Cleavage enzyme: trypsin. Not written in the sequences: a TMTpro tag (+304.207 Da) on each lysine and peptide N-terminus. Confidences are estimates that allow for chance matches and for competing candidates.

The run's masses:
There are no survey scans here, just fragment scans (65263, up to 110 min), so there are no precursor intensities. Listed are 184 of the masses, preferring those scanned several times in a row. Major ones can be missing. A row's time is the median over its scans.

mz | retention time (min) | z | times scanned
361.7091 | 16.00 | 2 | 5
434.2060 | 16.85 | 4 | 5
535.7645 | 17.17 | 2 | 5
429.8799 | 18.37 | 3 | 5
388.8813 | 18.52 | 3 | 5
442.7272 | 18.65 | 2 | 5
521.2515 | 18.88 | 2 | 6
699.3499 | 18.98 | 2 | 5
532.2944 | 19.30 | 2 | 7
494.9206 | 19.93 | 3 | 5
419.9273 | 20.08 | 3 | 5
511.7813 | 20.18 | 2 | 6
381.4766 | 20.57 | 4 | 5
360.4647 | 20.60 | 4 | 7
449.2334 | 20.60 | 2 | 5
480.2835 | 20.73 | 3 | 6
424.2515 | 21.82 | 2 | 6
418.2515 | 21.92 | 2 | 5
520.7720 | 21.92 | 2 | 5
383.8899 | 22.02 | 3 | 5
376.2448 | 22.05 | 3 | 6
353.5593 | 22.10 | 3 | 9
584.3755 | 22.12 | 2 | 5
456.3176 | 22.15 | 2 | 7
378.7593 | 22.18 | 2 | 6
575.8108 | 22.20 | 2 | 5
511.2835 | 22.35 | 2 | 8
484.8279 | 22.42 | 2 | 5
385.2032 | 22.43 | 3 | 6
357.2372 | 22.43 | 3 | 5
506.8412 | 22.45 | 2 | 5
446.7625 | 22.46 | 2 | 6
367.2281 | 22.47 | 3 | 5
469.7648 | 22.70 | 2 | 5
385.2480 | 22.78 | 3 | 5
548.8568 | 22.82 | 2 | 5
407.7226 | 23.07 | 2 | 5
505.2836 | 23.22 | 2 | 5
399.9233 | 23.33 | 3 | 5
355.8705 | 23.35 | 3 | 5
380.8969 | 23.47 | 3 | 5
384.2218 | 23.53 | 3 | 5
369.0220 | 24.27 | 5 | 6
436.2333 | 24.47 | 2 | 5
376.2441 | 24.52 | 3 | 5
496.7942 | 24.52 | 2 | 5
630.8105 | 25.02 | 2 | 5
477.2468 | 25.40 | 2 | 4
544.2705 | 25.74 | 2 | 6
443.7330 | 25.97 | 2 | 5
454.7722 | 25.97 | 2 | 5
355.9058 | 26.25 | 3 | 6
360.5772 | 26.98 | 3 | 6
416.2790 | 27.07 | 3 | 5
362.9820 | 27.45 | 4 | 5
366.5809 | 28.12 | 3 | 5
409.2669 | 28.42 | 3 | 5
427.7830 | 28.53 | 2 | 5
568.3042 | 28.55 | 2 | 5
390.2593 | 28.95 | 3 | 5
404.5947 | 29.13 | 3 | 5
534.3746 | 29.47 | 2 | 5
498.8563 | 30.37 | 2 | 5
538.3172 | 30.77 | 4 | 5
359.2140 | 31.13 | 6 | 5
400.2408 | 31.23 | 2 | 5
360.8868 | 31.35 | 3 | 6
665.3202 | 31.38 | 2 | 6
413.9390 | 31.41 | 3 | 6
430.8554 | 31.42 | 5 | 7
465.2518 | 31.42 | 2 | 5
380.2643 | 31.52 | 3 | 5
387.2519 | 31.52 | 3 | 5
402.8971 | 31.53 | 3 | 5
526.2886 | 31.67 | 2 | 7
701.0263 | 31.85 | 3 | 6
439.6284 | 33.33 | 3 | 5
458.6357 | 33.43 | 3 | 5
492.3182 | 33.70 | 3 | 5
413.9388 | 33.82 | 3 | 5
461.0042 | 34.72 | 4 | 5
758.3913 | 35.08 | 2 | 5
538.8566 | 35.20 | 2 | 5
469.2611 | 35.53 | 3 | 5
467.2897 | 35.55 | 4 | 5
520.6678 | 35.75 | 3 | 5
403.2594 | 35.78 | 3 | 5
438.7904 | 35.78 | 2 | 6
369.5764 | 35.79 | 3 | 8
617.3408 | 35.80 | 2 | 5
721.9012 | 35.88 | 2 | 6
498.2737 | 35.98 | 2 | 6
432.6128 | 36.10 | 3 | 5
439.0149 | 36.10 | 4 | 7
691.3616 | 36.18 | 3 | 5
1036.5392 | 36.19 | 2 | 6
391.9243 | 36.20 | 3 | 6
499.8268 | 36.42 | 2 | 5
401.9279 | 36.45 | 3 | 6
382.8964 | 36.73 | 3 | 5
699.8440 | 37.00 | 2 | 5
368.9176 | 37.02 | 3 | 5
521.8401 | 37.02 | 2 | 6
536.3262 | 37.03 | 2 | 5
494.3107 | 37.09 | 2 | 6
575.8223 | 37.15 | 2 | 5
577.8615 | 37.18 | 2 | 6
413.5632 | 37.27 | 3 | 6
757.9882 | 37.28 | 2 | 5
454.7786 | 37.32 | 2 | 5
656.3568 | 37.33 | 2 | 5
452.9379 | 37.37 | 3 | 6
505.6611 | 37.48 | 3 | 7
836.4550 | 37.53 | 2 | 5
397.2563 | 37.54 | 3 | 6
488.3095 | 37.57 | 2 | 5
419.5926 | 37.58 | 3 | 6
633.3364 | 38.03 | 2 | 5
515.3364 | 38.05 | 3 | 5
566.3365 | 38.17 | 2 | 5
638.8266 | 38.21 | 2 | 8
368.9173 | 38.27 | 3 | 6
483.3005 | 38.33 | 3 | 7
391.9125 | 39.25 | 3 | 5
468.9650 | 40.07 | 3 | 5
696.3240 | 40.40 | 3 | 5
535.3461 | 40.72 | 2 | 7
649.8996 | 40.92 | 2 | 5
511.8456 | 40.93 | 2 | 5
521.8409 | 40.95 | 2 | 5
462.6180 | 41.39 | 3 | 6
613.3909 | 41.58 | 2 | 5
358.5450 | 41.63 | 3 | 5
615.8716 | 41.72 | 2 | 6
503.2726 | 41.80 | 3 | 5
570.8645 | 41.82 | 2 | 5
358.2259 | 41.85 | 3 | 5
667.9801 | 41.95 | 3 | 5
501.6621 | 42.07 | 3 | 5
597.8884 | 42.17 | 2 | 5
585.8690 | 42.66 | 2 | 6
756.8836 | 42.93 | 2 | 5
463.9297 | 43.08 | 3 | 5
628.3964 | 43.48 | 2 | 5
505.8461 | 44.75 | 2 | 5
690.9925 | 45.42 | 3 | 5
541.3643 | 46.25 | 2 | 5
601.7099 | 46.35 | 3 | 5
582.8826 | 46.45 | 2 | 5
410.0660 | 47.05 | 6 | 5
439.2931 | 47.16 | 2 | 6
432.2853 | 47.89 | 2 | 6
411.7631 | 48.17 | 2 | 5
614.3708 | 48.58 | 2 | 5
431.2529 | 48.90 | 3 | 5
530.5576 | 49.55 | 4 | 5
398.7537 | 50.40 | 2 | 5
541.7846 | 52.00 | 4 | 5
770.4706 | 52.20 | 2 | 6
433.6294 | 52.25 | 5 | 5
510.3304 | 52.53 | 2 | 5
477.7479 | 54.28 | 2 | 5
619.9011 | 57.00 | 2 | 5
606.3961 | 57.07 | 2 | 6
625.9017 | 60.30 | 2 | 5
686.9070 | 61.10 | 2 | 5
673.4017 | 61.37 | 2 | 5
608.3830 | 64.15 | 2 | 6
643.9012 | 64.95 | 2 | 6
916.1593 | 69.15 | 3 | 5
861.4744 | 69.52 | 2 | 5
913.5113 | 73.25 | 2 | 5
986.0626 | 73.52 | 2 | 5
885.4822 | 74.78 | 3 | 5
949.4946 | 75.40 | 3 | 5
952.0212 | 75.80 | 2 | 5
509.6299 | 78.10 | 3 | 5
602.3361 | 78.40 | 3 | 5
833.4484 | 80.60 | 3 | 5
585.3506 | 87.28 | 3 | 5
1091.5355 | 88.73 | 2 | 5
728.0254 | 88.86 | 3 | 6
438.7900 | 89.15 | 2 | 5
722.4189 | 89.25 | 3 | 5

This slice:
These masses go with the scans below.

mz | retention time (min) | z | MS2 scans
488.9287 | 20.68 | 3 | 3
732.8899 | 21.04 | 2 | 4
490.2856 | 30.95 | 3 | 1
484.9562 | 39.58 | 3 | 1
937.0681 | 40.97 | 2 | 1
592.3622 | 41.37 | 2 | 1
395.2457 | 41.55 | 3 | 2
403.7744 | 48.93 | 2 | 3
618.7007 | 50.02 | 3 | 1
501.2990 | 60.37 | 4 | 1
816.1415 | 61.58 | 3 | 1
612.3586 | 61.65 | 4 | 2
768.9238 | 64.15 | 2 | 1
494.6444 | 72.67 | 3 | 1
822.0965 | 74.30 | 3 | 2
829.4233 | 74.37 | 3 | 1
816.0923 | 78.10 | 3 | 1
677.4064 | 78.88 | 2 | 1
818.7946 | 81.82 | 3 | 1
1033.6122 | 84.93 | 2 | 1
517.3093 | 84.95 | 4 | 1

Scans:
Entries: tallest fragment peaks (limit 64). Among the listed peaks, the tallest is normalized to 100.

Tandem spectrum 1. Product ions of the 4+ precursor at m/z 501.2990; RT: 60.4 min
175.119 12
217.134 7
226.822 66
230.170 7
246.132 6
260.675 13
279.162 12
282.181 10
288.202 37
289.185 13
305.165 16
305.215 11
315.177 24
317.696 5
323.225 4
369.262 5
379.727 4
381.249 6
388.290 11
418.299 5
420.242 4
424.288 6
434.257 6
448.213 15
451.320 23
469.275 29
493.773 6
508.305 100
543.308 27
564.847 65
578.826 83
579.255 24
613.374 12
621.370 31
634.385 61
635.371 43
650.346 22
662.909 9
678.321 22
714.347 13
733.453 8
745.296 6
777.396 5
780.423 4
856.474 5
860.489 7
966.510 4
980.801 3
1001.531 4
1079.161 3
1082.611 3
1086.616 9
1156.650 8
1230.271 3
Peak annotations: y1 +K 451.320; y2++ +S(-h2o) 260.675; y3++ +G 289.185; y4 +G 634.385; y4++ 317.696; y5 +V 733.453; b1 +E 434.257; b4++ +PAR 379.727; b6++ +PM 493.773; b7++ +V 543.308; b8 +A 1156.650; b8++ 578.826; b9++ +I 635.371; whole tag 305.215
Best hit: EPARPMVAIVGGS(-h2o)K
Certainty: fairly confident
Could also be: none close

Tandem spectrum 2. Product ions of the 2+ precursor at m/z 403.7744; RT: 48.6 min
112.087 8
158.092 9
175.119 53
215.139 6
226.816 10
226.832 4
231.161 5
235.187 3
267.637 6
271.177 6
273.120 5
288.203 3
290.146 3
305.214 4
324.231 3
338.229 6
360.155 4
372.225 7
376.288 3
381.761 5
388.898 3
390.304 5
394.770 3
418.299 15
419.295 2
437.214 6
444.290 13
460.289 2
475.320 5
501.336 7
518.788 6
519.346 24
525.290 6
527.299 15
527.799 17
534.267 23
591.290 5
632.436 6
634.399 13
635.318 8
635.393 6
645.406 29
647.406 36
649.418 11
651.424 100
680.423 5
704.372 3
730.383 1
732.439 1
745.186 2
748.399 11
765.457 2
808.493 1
Peak annotations: -
Best hit: unidentified

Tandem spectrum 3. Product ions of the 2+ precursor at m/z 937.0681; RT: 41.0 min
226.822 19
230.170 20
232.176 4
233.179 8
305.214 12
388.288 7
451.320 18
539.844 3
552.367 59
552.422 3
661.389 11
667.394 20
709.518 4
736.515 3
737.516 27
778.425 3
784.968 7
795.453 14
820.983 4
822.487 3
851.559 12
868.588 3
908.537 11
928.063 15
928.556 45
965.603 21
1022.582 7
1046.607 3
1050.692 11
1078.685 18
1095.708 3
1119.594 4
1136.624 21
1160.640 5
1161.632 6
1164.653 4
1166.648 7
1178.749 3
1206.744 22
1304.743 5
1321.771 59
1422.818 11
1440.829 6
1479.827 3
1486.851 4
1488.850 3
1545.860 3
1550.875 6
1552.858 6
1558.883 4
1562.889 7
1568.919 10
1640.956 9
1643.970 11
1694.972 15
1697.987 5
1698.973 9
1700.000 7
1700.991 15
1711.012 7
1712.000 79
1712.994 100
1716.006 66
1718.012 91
Peak annotations: y1 +K 451.320; y2 +T 552.367; y3 +D 667.394; y4 +Q 795.453; y5 +L 908.537; y6 +N 1022.582; y7 +N 1136.624; b1 +K 737.516; b2 +N 851.559; b3 +N 965.603; b4 +L 1078.685; b4++ 539.844; b5 +Q 1206.744; b6 +D 1321.771; b6++ 661.389; b7 +T 1422.818; y4-NH3 778.425; y7-NH3 1119.594; b6-NH3 1304.743; a1 709.518; a4 1050.692; a5 1178.749; precursor-H2O++ 928.063; precursor-NH3++ 928.556; whole tag 305.214
Best hit: KNNLQDTK
Certainty: confident
Could also be: none close

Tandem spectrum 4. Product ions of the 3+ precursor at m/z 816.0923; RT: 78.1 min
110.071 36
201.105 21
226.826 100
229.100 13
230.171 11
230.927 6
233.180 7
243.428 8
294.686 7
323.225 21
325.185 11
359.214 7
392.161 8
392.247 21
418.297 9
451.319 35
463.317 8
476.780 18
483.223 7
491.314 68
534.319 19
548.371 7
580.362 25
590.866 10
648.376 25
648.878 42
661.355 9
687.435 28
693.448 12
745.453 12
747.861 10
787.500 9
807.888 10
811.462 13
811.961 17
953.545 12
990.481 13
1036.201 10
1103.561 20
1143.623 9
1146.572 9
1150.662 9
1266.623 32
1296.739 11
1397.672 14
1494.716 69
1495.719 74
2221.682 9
Peak annotations: y8 990.481; y9 +I 1103.561; y10 +Y 1266.623; y11 +M 1397.672; y12 +P 1494.716; y12++ 747.861; b1 +S 392.247; b2 +V 491.314; b4 +PV 687.435; b6++ +QH 476.780; a2 463.317; internal-PVQ 325.185; internal-PMY 392.161; imm. H 110.071; y12 iso1 1495.719
Best hit: SVPVQHPMYID(-h2o)GQFVTWR
Certainty: doubtful
Could also be: SVPVQHPMYIDGQFVT(-h2o)WR (doubtful)
The fragments leave the site open.

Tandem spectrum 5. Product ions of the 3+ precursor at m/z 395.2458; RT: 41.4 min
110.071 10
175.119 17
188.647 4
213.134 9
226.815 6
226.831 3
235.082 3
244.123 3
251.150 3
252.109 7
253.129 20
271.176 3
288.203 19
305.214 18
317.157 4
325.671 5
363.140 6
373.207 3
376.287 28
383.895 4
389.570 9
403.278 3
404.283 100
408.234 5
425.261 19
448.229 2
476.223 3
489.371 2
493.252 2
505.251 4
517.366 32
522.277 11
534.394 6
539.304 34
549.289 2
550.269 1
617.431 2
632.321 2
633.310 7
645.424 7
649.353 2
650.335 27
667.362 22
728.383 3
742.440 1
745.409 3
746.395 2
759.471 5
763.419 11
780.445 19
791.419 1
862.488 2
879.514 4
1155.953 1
Peak annotations: y1 +R 175.119; y2 +L 288.203; y3 +H 425.261; y3++ 213.134; y4 +N 539.304; y5 +Q 667.362; y6 +L 780.445; b1 +V 404.283; b2 +L 517.366; b3 +Q 645.424; b4 +N 759.471; y2-NH3 271.176; y3-NH3 408.234; y4-NH3 522.277; y5-NH3 650.335; y5-NH3++ 325.671; y6-NH3 763.419; b4-NH3 742.440; a1 376.287; a2 489.371; a3 617.431; precursor-NH3+++ 389.570; internal-HL 251.150; internal-NH 252.109; internal-LQNH 493.252; imm. H 110.071; whole tag 305.214
Best hit: VLQNHLR
Certainty: confident
Could also be: none close

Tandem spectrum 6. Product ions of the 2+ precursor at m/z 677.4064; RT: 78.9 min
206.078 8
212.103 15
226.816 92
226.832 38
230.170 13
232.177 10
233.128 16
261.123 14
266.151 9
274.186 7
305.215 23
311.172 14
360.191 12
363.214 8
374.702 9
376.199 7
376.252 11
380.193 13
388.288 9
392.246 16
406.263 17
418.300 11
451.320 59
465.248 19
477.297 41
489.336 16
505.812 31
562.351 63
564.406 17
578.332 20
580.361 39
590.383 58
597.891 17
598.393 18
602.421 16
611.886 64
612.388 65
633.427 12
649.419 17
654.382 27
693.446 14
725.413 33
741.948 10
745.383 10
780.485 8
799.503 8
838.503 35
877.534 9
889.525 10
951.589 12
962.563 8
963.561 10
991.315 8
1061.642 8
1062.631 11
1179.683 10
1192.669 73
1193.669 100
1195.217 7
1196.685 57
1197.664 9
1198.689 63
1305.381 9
Peak annotations: y7 799.503; y8 +Y 962.563; b1 +S 392.246; b3 +YV 654.382; b4 +A 725.413; b5 +I 838.503; b6 +L 951.589; b8 +ID 1179.683; whole tag 305.215
Best hit: SYVAILIDR
Certainty: fairly confident
Could also be: none close

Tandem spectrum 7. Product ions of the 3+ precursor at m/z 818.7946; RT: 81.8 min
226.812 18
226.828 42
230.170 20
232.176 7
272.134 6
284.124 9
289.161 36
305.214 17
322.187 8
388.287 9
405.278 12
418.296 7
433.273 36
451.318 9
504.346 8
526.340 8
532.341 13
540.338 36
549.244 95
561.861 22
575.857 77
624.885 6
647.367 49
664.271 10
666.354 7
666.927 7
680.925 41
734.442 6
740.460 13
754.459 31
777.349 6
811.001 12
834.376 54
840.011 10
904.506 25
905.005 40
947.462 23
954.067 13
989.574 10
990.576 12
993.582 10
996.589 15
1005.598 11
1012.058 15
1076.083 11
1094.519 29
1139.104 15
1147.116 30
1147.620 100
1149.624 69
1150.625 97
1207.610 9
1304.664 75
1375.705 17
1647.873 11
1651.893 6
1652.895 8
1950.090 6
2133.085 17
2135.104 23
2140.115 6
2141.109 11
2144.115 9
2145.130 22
Peak annotations: y3 +GGR 289.161; y5 +ME 549.244; y6 +D 664.271; y7 +I 777.349; y8 +G 834.376; y9 +I 947.462; y10 +F 1094.519; y11 +L 1207.610; y12 +P 1304.664; y13 +A 1375.705; y14++ +K 904.506; b1 +Q 433.273; b2 +V 532.341; b3 +D 647.367; b4++ +K 540.338; b5++ +A 575.857; b7++ +PL 680.925; b8++ +F 754.459; b9++ +I 811.001; y3-NH3 272.134; a1 405.278; a2 504.346; whole tag 305.214; y14++ iso1 905.005
Best hit: QVDKAPLFIGIDMEGGR
Certainty: confident
Could also be: none close

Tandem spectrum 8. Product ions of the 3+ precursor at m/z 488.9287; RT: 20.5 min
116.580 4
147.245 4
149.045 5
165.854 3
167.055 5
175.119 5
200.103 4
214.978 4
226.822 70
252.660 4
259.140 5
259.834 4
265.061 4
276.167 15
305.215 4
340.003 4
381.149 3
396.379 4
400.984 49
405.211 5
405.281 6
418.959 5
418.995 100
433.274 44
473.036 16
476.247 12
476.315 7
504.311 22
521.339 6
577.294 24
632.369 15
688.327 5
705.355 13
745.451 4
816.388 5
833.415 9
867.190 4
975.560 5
Peak annotations: y1 +R 175.119; y2 +T 276.167; y3 +E 405.211; y4 +A 476.247; y5 +T 577.294; y6 +Q 705.355; y7 +Q 833.415; b1 +Q 433.274; b2 +A 504.311; b3 +Q 632.369; y2-NH3 259.140; y6-NH3 688.327; y7-NH3 816.388; a1 405.281; a2 476.315; whole tag 305.215
Best hit: QAQQQTAETR
Certainty: confident
Could also be: none close

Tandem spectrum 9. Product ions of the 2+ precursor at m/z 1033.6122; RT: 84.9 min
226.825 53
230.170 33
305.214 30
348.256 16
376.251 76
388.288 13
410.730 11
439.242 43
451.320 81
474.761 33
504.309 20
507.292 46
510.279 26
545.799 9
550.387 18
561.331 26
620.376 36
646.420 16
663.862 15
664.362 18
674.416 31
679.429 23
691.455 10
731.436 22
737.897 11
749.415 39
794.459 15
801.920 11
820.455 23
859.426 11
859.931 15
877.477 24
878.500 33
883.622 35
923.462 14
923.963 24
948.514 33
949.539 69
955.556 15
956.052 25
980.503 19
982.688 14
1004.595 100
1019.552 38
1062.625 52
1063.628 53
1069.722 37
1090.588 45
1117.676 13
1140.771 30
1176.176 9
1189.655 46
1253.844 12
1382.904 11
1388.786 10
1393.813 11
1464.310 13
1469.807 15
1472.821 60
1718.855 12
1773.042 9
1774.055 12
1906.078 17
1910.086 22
Peak annotations: y1 +K 451.320; y2 +V 550.387; y3 +E 679.429; y4 +D 794.459; y6 +PI 1004.595; y7 +I 1117.676; b1 +A 376.251; b2 +Q 504.309; b3 +G 561.331; b4 +I 674.416; b5 +G 731.436; b6 +F 878.500; b7 +A 949.539; b8 +I 1062.625; a1 348.256; a4 646.420; whole tag 305.214; b8 iso1 1063.628
Best hit: AQGIGFAIPIDEVK
Certainty: confident
Could also be: none close
Likely co-fragmented peptide: AMIEAGAAAVHFEDQLASVKK, 3+, precursor 1033.59. Ions: b2 507.292; b3 620.376; b4 749.415; b5 820.455; b6 877.477; y2 883.622; b7 948.514; y3 982.688; b8 1019.552; y4 1069.722; b9 1090.588; b10 1189.655; y6 1253.844; y10 1773.042; y11 1910.086

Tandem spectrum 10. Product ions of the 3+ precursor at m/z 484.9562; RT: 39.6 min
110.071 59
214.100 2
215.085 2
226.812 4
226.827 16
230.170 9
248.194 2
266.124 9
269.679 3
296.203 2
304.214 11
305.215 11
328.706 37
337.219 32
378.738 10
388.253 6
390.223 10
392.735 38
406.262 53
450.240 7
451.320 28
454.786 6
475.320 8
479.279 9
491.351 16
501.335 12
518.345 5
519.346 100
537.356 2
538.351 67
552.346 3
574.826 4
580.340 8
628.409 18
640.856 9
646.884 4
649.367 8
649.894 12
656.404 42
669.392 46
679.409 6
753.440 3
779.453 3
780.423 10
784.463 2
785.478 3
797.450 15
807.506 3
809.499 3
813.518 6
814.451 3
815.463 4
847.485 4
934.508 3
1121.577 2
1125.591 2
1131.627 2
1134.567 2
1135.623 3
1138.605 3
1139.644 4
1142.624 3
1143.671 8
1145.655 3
Peak annotations: y1 +K 451.320; y2 +S 538.351; y2++ 269.679; y3 +M 669.392; y4 +Q 797.450; y5 +H 934.508; b1 +T 406.262; b2 +I 519.346; b3 +H 656.404; b3++ 328.706; b4 +Q 784.463; b4++ 392.735; y4-NH3 780.423; y4-H2O++ 390.223; b2-H2O 501.335; a2 491.351; a3 628.409; precursor-NH3+++ 479.279; internal-HQ 266.124; imm. H 110.071; whole tag 305.215
Best hit: TIHQMSK
Certainty: confident
Could also be: none close

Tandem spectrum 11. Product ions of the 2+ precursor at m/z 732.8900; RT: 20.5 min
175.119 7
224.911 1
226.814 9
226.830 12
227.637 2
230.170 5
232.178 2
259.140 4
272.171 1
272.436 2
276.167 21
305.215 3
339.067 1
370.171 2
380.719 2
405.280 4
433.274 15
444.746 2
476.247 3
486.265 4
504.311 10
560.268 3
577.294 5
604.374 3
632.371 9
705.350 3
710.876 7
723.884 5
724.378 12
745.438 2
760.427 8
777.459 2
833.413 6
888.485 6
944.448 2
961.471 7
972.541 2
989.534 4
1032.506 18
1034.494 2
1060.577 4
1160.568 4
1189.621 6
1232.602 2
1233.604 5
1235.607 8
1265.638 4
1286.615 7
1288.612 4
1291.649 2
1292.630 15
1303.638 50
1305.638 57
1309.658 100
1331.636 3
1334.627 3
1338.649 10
Same neutral mass as scan 8, in a different charge state and at about the same time. The peaks in common include that scan's b2, b3, y1, y2, y4, y5, y6 and y7.
Peak annotations: y1 +R 175.119; y2 +T 276.167; y4 +AE 476.247; y5 +T 577.294; y6 +Q 705.350; y7 +Q 833.413; y8 +Q 961.471; y9 +A 1032.506; b1 +Q 433.274; b2 +A 504.311; b3 +Q 632.371; b4 +Q 760.427; b5 +Q 888.485; b6 +T 989.534; b7 +A 1060.577; b8 +E 1189.621; y2-NH3 259.140; y5-NH3 560.268; y8-NH3 944.448; a1 405.280; a3 604.374; precursor-H2O++ 723.884; precursor-NH3++ 724.378; whole tag 305.215
Best hit: QAQQQTAETR
Certainty: confident
Could also be: none close

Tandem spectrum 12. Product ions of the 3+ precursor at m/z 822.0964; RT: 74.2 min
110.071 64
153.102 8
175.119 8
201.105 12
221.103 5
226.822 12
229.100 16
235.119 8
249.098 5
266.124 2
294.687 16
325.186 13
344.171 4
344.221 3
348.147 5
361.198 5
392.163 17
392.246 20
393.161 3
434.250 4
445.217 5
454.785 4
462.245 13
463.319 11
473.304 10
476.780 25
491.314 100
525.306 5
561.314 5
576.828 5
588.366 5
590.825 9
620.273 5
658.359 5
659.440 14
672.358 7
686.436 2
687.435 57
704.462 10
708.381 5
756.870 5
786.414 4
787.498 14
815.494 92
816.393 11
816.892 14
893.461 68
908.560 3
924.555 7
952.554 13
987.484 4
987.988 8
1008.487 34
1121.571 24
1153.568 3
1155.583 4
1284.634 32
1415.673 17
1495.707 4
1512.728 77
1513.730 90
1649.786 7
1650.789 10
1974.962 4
Peak annotations: y1 +R 175.119; y2 +W 361.198; y3 +T 462.245; y4 +V 561.314; y5 +F 708.381; y7 +GQ 893.461; y8 +D 1008.487; y9 +I 1121.571; y10 +Y 1284.634; y11 +M 1415.673; y12 +P 1512.728; y12++ 756.870; y13 +H 1649.786; y16++ +PVQ 987.484; b1 +S 392.246; b2 +V 491.314; b3 +P 588.366; b4 +V 687.435; b5 +Q 815.494; b6 +H 952.554; b6++ 476.780; b7++ +P 525.306; b8++ +M 590.825; b9++ +Y 672.358; b11++ +ID 786.414; y2-NH3 344.171; y3-NH3 445.217; y12-NH3 1495.707; y13-H2O++ 816.393; b2-H2O 473.304; a2 463.319; a4 659.440; a5 787.498; a6 924.555; internal-PM-CO 201.105; internal-PM 229.100; internal-HP 235.119; internal-QH 266.124; internal-PVQ 325.186; internal-PMY 392.163; internal-PMYID 620.273; imm. H 110.071; y13-H2O++ iso1 816.892; y16++ iso1 987.988; y12 iso1 1513.730; y13 iso1 1650.789
Best hit: SVPVQHPMYIDGQFVTWR
Certainty: confident
Could also be: none close

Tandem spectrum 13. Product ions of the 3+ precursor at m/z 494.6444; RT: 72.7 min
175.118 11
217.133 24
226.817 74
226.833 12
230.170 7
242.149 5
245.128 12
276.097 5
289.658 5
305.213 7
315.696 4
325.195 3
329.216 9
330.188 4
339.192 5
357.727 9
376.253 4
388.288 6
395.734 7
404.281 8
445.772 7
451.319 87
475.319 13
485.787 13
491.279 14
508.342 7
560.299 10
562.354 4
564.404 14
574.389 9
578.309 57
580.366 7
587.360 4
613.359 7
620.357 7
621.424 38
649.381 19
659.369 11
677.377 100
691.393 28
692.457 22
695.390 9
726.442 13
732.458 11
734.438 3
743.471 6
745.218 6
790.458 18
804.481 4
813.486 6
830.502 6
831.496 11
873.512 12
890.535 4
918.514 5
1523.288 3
Peak annotations: y1 +K 451.319; y2 +L 564.404; y3 +G 621.424; y4 +A 692.457; b1 +A 376.253; b2 +D 491.279; b3 +S 578.309; b4 +V 677.377; b5 +L 790.458; b7 +AG 918.514; b3-H2O 560.299; b4-H2O 659.369; a4 649.381; internal-LAG 242.149; whole tag 305.213
Best hit: ADSVLAGLK
Certainty: confident
Could also be: none close

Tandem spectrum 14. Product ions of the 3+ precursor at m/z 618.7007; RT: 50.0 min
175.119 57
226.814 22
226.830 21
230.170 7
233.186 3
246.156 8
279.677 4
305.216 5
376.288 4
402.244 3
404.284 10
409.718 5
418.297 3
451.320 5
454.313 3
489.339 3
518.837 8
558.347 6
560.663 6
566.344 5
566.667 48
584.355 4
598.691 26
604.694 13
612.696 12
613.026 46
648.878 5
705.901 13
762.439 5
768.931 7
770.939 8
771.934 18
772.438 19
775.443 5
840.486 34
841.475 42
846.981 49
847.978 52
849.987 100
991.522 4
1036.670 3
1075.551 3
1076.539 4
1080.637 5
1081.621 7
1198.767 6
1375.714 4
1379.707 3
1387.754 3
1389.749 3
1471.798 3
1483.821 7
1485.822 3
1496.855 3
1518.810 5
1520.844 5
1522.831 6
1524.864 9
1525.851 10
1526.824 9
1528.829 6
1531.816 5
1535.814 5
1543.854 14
Peak annotations: y1 +R 175.119; y4 +NLR 558.347; y4++ 279.677; y6++ +ME 409.718; b1 +V 404.284; b3++ +KA 454.313; b4 +E 1036.670; b4++ 518.837; b5++ +M 584.355; b6++ +E 648.878; b7++ +N 705.901; b8++ +L 762.439; b9++ +R 840.486; a1 376.288; precursor-H2O+++ 612.696; precursor-NH3+++ 613.026; whole tag 305.216
Best hit: VKAEMENLRR
Certainty: confident
Could also be: none close

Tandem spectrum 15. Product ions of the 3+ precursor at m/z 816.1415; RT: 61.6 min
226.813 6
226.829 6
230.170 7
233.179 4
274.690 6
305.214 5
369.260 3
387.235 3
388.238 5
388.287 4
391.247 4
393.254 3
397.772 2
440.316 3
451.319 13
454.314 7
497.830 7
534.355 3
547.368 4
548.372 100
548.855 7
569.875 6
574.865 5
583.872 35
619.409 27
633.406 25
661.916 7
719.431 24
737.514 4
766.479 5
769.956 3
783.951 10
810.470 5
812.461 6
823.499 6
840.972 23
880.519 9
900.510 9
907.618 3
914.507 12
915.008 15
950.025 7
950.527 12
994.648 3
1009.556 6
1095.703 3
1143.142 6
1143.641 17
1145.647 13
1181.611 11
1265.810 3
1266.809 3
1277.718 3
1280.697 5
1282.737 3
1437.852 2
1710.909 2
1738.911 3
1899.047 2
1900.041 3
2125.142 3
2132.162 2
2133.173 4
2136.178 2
Peak annotations: y1 +K 451.319; y2 +P 548.372; y2++ 274.690; y3 +A 619.409; y4 +F 766.479; y5 +G 823.499; y6 +G 880.519; y7 +E 1009.556; y9 +GD 1181.611; b1 +K 737.514; b1++ 369.260; b2++ +G 397.772; b3 +L 907.618; b3++ 454.314; b4 +S 994.648; b4++ 497.830; b5 +T 1095.703; b6++ +A 583.872; b7 +V 1265.810; b7++ 633.406; b8++ +G 661.916; b9 +D 1437.852; b9++ 719.431; b10++ +E 783.951; b11++ +G 812.461; b12++ +G 840.972; b13++ +F 914.507; b14 +A 1899.047; b14++ 950.025; b6-H2O++ 574.865; precursor-NH3+++ 810.470; whole tag 305.214; b13++ iso1 915.008; b14++ iso1 950.527; b7 iso1 1266.809; b14 iso1 1900.041
Best hit: KGLSTAVGDEGGFAPK
Certainty: confident
Could also be: none close

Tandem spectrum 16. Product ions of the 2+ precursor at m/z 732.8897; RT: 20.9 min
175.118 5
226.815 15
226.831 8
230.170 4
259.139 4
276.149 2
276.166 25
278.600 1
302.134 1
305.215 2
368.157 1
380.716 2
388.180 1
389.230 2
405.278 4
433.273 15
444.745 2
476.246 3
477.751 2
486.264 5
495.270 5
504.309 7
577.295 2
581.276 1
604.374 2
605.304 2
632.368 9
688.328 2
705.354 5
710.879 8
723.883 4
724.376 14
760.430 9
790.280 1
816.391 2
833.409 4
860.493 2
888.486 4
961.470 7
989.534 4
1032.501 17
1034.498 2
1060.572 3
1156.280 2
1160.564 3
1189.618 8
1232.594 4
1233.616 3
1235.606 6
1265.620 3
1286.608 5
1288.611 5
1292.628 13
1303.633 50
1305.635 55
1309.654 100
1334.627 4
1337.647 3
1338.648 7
Same neutral mass as scan 8, in a different charge state and at about the same time. The peaks in common include that scan's b2, b3, y1, y2, y4, y5, y6 and y7.
Peak annotations: y1 +R 175.118; y2 +T 276.166; y4 +AE 476.246; y5 +T 577.295; y6 +Q 705.354; y7 +Q 833.409; y8 +Q 961.470; y9 +A 1032.501; b1 +Q 433.273; b2 +A 504.309; b3 +Q 632.368; b4 +Q 760.430; b5 +Q 888.486; b6 +T 989.534; b7 +A 1060.572; b8 +E 1189.618; y2-NH3 259.139; y3-NH3 388.180; y6-NH3 688.328; y7-NH3 816.391; a1 405.278; a3 604.374; a5 860.493; precursor-H2O++ 723.883; precursor-NH3++ 724.376; internal-TAE 302.134; whole tag 305.215
Best hit: QAQQQTAETR
Certainty: confident
Could also be: none close

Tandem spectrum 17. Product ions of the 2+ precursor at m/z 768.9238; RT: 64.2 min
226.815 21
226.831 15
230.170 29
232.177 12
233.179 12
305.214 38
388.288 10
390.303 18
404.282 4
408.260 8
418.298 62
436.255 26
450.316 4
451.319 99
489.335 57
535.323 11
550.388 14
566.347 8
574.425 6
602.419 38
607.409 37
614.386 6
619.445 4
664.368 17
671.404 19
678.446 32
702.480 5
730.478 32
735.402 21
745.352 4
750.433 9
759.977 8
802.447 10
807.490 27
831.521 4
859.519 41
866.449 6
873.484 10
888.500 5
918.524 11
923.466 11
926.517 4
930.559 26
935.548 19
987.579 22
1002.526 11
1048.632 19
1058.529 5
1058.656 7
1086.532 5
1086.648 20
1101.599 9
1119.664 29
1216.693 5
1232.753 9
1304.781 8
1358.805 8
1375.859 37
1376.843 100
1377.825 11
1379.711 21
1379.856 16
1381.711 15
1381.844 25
Peak annotations: y1 +K 451.319; y2 +Y 614.386; y3 +G 671.404; y4 +M 802.447; y5 +A 873.484; y6 +E 1002.526; y7 +V 1101.599; b1 +M 436.255; b2 +V 535.323; b3 +E 664.368; b4 +A 735.402; b5 +M 866.449; b6 +G 923.466; b7 +Y 1086.532; a1 408.260; a7 1058.529; whole tag 305.214
Best hit: MVEAMGYK
Certainty: confident
Could also be: none close
Likely co-fragmented peptide: LALQEAGVK, 2+, precursor 768.98. Ions: b2 489.335; y2 550.388; b3 602.419; y3 607.409; y4 678.446; b4 730.478; y5 807.490; b5 859.519; b6 930.559; y6 935.548; b7 987.579; y7 1048.632; b8 1086.648; y8 1119.664

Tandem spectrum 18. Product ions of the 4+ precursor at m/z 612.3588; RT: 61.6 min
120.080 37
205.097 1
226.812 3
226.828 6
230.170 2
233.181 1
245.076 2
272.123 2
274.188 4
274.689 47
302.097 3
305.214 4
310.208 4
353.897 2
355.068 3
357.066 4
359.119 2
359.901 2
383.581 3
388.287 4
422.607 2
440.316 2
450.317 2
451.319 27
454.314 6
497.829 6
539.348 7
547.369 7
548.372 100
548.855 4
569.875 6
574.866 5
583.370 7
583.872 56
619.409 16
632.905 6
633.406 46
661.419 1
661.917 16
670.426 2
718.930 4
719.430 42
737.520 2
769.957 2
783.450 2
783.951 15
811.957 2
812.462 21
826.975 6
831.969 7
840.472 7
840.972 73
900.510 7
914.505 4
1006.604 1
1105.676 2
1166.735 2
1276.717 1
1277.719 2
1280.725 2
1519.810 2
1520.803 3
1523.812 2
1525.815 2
Same neutral mass as scan 15, in a different charge state and at about the same time. The peaks in common include scan 15's b10++, b11++, b12++, b13++, y1, y2, y2++ and y3.
Peak annotations: y1 +K 451.319; y2 +P 548.372; y2++ 274.689; y3 +A 619.409; y3++ 310.208; b1 +K 737.520; b3++ +GL 454.314; b4++ +S 497.829; b6 +TA 1166.735; b6++ 583.872; b7++ +V 633.406; b8++ +G 661.917; b9++ +D 719.430; b10++ +E 783.951; b11++ +G 812.462; b12++ +G 840.972; b13++ +F 914.505; b5-H2O++ 539.348; b6-H2O++ 574.866; b12-H2O++ 831.969; internal-GF 205.097; internal-DE 245.076; internal-VGD 272.123; internal-GDE 302.097; internal-GDEG 359.119; imm. F 120.080; whole tag 305.214
Best hit: KGLSTAVGDEGGFAPK
Certainty: confident
Could also be: none close

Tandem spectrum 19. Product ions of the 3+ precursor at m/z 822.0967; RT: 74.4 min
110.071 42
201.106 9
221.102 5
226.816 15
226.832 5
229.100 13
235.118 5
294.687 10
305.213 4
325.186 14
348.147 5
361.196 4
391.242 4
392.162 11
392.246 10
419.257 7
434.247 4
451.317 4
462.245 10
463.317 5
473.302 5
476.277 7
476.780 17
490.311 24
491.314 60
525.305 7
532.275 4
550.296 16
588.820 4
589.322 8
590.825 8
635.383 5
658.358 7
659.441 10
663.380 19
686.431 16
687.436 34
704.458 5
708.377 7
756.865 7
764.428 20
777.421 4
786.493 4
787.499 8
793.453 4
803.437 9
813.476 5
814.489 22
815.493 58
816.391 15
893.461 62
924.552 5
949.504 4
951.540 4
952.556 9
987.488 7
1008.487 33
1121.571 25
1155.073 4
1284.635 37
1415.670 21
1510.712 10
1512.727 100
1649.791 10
The same precursor as scan 12 and at about the same time. The peaks in common include that scan's y8, y9, y10, y11, y12, y12++, y13 and y16++.
Peak annotations: y2 +WR 361.196; y3 +T 462.245; y5 +FV 708.377; y7 +GQ 893.461; y8 +D 1008.487; y9 +I 1121.571; y10 +Y 1284.635; y11 +M 1415.670; y12 +P 1512.727; y12++ 756.865; y13 +H 1649.791; y16++ +PVQ 987.488; b1 +S 392.246; b2 +V 491.314; b4 +PV 687.436; b5 +Q 815.493; b6 +H 952.556; b6++ 476.780; b7++ +P 525.305; b8++ +M 590.825; y13-H2O++ 816.391; b2-H2O 473.302; a2 463.317; a4 659.441; a5 787.499; a6 924.552; internal-PM-CO 201.106; internal-PM 229.100; internal-HP 235.118; internal-PVQ 325.186; internal-PMY 392.162; imm. H 110.071; whole tag 305.213
Best hit: SVPVQHPMYIDGQFVTWR
Certainty: confident
Could also be: none close

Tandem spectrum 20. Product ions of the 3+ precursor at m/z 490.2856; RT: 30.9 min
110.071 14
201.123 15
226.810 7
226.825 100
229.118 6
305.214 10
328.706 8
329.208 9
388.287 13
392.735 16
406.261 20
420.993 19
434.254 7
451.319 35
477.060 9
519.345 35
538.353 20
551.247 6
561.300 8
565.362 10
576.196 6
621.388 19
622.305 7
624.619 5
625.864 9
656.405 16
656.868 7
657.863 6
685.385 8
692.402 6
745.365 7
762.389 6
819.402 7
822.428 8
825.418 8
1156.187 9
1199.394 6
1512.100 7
Against scan 10, this peptide measures about 15.99 Da heavier. Recurring here: that scan's b1, b2, b3, b3++, b4++, y1 and y2. Moved by the same mass: scan 10's y3 to 685.385.
Peak annotations: y1 +K 451.319; y2 +S 538.353; y3 +M(ox) 685.385; b1 +T 406.261; b2 +I 519.345; b3 +H 656.405; b3++ 328.706; b4++ +Q 392.735; y3-CH4SO 621.388; imm. H 110.071; whole tag 305.214
Best hit: TIHQM(ox)SK
Certainty: confident
Could also be: none close

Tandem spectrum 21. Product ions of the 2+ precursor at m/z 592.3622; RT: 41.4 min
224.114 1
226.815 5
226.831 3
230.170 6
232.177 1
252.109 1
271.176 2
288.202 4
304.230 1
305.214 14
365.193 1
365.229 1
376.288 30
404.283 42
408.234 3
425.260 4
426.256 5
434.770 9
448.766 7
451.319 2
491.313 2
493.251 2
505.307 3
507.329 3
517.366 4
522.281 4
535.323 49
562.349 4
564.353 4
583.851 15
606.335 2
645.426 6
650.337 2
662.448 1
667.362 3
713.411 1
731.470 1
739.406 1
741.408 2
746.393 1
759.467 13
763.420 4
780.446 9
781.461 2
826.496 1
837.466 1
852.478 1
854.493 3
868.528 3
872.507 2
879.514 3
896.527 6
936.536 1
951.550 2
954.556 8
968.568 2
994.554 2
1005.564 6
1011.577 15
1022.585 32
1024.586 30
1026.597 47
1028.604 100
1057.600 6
The same neutral mass as scan 5, at another charge and at about the same time. The peaks in common include scan 5's b1, b2, b3, b4, y2, y3, y5 and y6.
Peak annotations: y2 +LR 288.202; y3 +H 425.260; y5 +QN 667.362; y6 +L 780.446; b1 +V 404.283; b2 +L 517.366; b3 +Q 645.426; b4 +N 759.467; b5 +H 896.527; b5++ 448.766; b6++ +L 505.307; y2-NH3 271.176; y3-NH3 408.234; y4-NH3 522.281; y5-NH3 650.337; y6-NH3 763.420; a1 376.288; a4 731.470; a5 868.528; precursor-NH3++ 583.851; internal-NHL 365.193; internal-LQNH 493.251; whole tag 305.214
Best hit: VLQNHLR
Certainty: confident
Could also be: none close

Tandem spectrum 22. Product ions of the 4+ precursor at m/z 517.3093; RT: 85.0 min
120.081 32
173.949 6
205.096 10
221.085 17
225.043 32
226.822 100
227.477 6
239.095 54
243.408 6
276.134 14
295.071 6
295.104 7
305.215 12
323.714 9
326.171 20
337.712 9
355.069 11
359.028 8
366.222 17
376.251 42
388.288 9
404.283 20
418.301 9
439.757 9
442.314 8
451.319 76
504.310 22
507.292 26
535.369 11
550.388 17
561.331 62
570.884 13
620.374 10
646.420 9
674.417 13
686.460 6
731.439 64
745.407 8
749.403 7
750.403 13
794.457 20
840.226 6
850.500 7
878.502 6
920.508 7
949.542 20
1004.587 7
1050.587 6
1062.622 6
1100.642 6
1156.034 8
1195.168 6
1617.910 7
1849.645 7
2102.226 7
Same neutral mass as scan 9, at another charge and at about the same time. The peaks in common include scan 9's b5, b6, b7, b8, y1, y2, y4 and y6.
Peak annotations: y1 +K 451.319; y2 +V 550.388; y4 +DE 794.457; y6 +PI 1004.587; b1 +A 376.251; b2 +Q 504.310; b3 +G 561.331; b4 +I 674.417; b5 +G 731.439; b6 +F 878.502; b7 +A 949.542; b8 +I 1062.622; y7-NH3 1100.642; a4 646.420; internal-GF 205.096; internal-GFA 276.134; internal-PID 326.171; imm. F 120.081; whole tag 305.215
Best hit: AQGIGFAIPIDEVK
Certainty: confident
Could also be: none close

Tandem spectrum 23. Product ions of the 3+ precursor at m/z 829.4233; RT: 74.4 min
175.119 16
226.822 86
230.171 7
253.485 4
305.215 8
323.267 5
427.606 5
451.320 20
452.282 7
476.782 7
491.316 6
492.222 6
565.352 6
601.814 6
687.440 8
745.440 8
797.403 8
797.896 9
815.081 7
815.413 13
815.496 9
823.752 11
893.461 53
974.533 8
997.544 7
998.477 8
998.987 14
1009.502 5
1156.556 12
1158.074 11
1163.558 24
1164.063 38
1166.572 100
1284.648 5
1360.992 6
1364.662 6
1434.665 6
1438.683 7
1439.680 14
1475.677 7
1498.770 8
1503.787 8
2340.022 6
Peak annotations: -
Best hit: not identified

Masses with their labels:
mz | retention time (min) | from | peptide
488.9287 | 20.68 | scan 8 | QAQQQTAETR
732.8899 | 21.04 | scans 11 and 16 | QAQQQTAETR
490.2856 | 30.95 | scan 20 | TIHQM(ox)SK
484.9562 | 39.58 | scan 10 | TIHQMSK
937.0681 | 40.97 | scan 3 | KNNLQDTK
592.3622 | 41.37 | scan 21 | VLQNHLR
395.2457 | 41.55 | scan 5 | VLQNHLR
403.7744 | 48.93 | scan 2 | unknown
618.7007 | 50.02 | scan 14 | VKAEMENLRR
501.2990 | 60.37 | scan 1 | EPARPMVAIVGGS(-h2o)K
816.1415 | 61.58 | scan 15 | KGLSTAVGDEGGFAPK
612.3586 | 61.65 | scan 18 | KGLSTAVGDEGGFAPK
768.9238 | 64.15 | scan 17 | MVEAMGYK
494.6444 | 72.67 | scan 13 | ADSVLAGLK
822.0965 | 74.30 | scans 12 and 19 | SVPVQHPMYIDGQFVTWR
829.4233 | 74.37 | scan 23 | unknown
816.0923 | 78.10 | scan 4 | SVPVQHPMYID(-h2o)GQFVTWR (only a guess)
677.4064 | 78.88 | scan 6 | SYVAILIDR
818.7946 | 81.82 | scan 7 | QVDKAPLFIGIDMEGGR
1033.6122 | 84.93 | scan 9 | AQGIGFAIPIDEVK
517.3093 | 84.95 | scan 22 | AQGIGFAIPIDEVK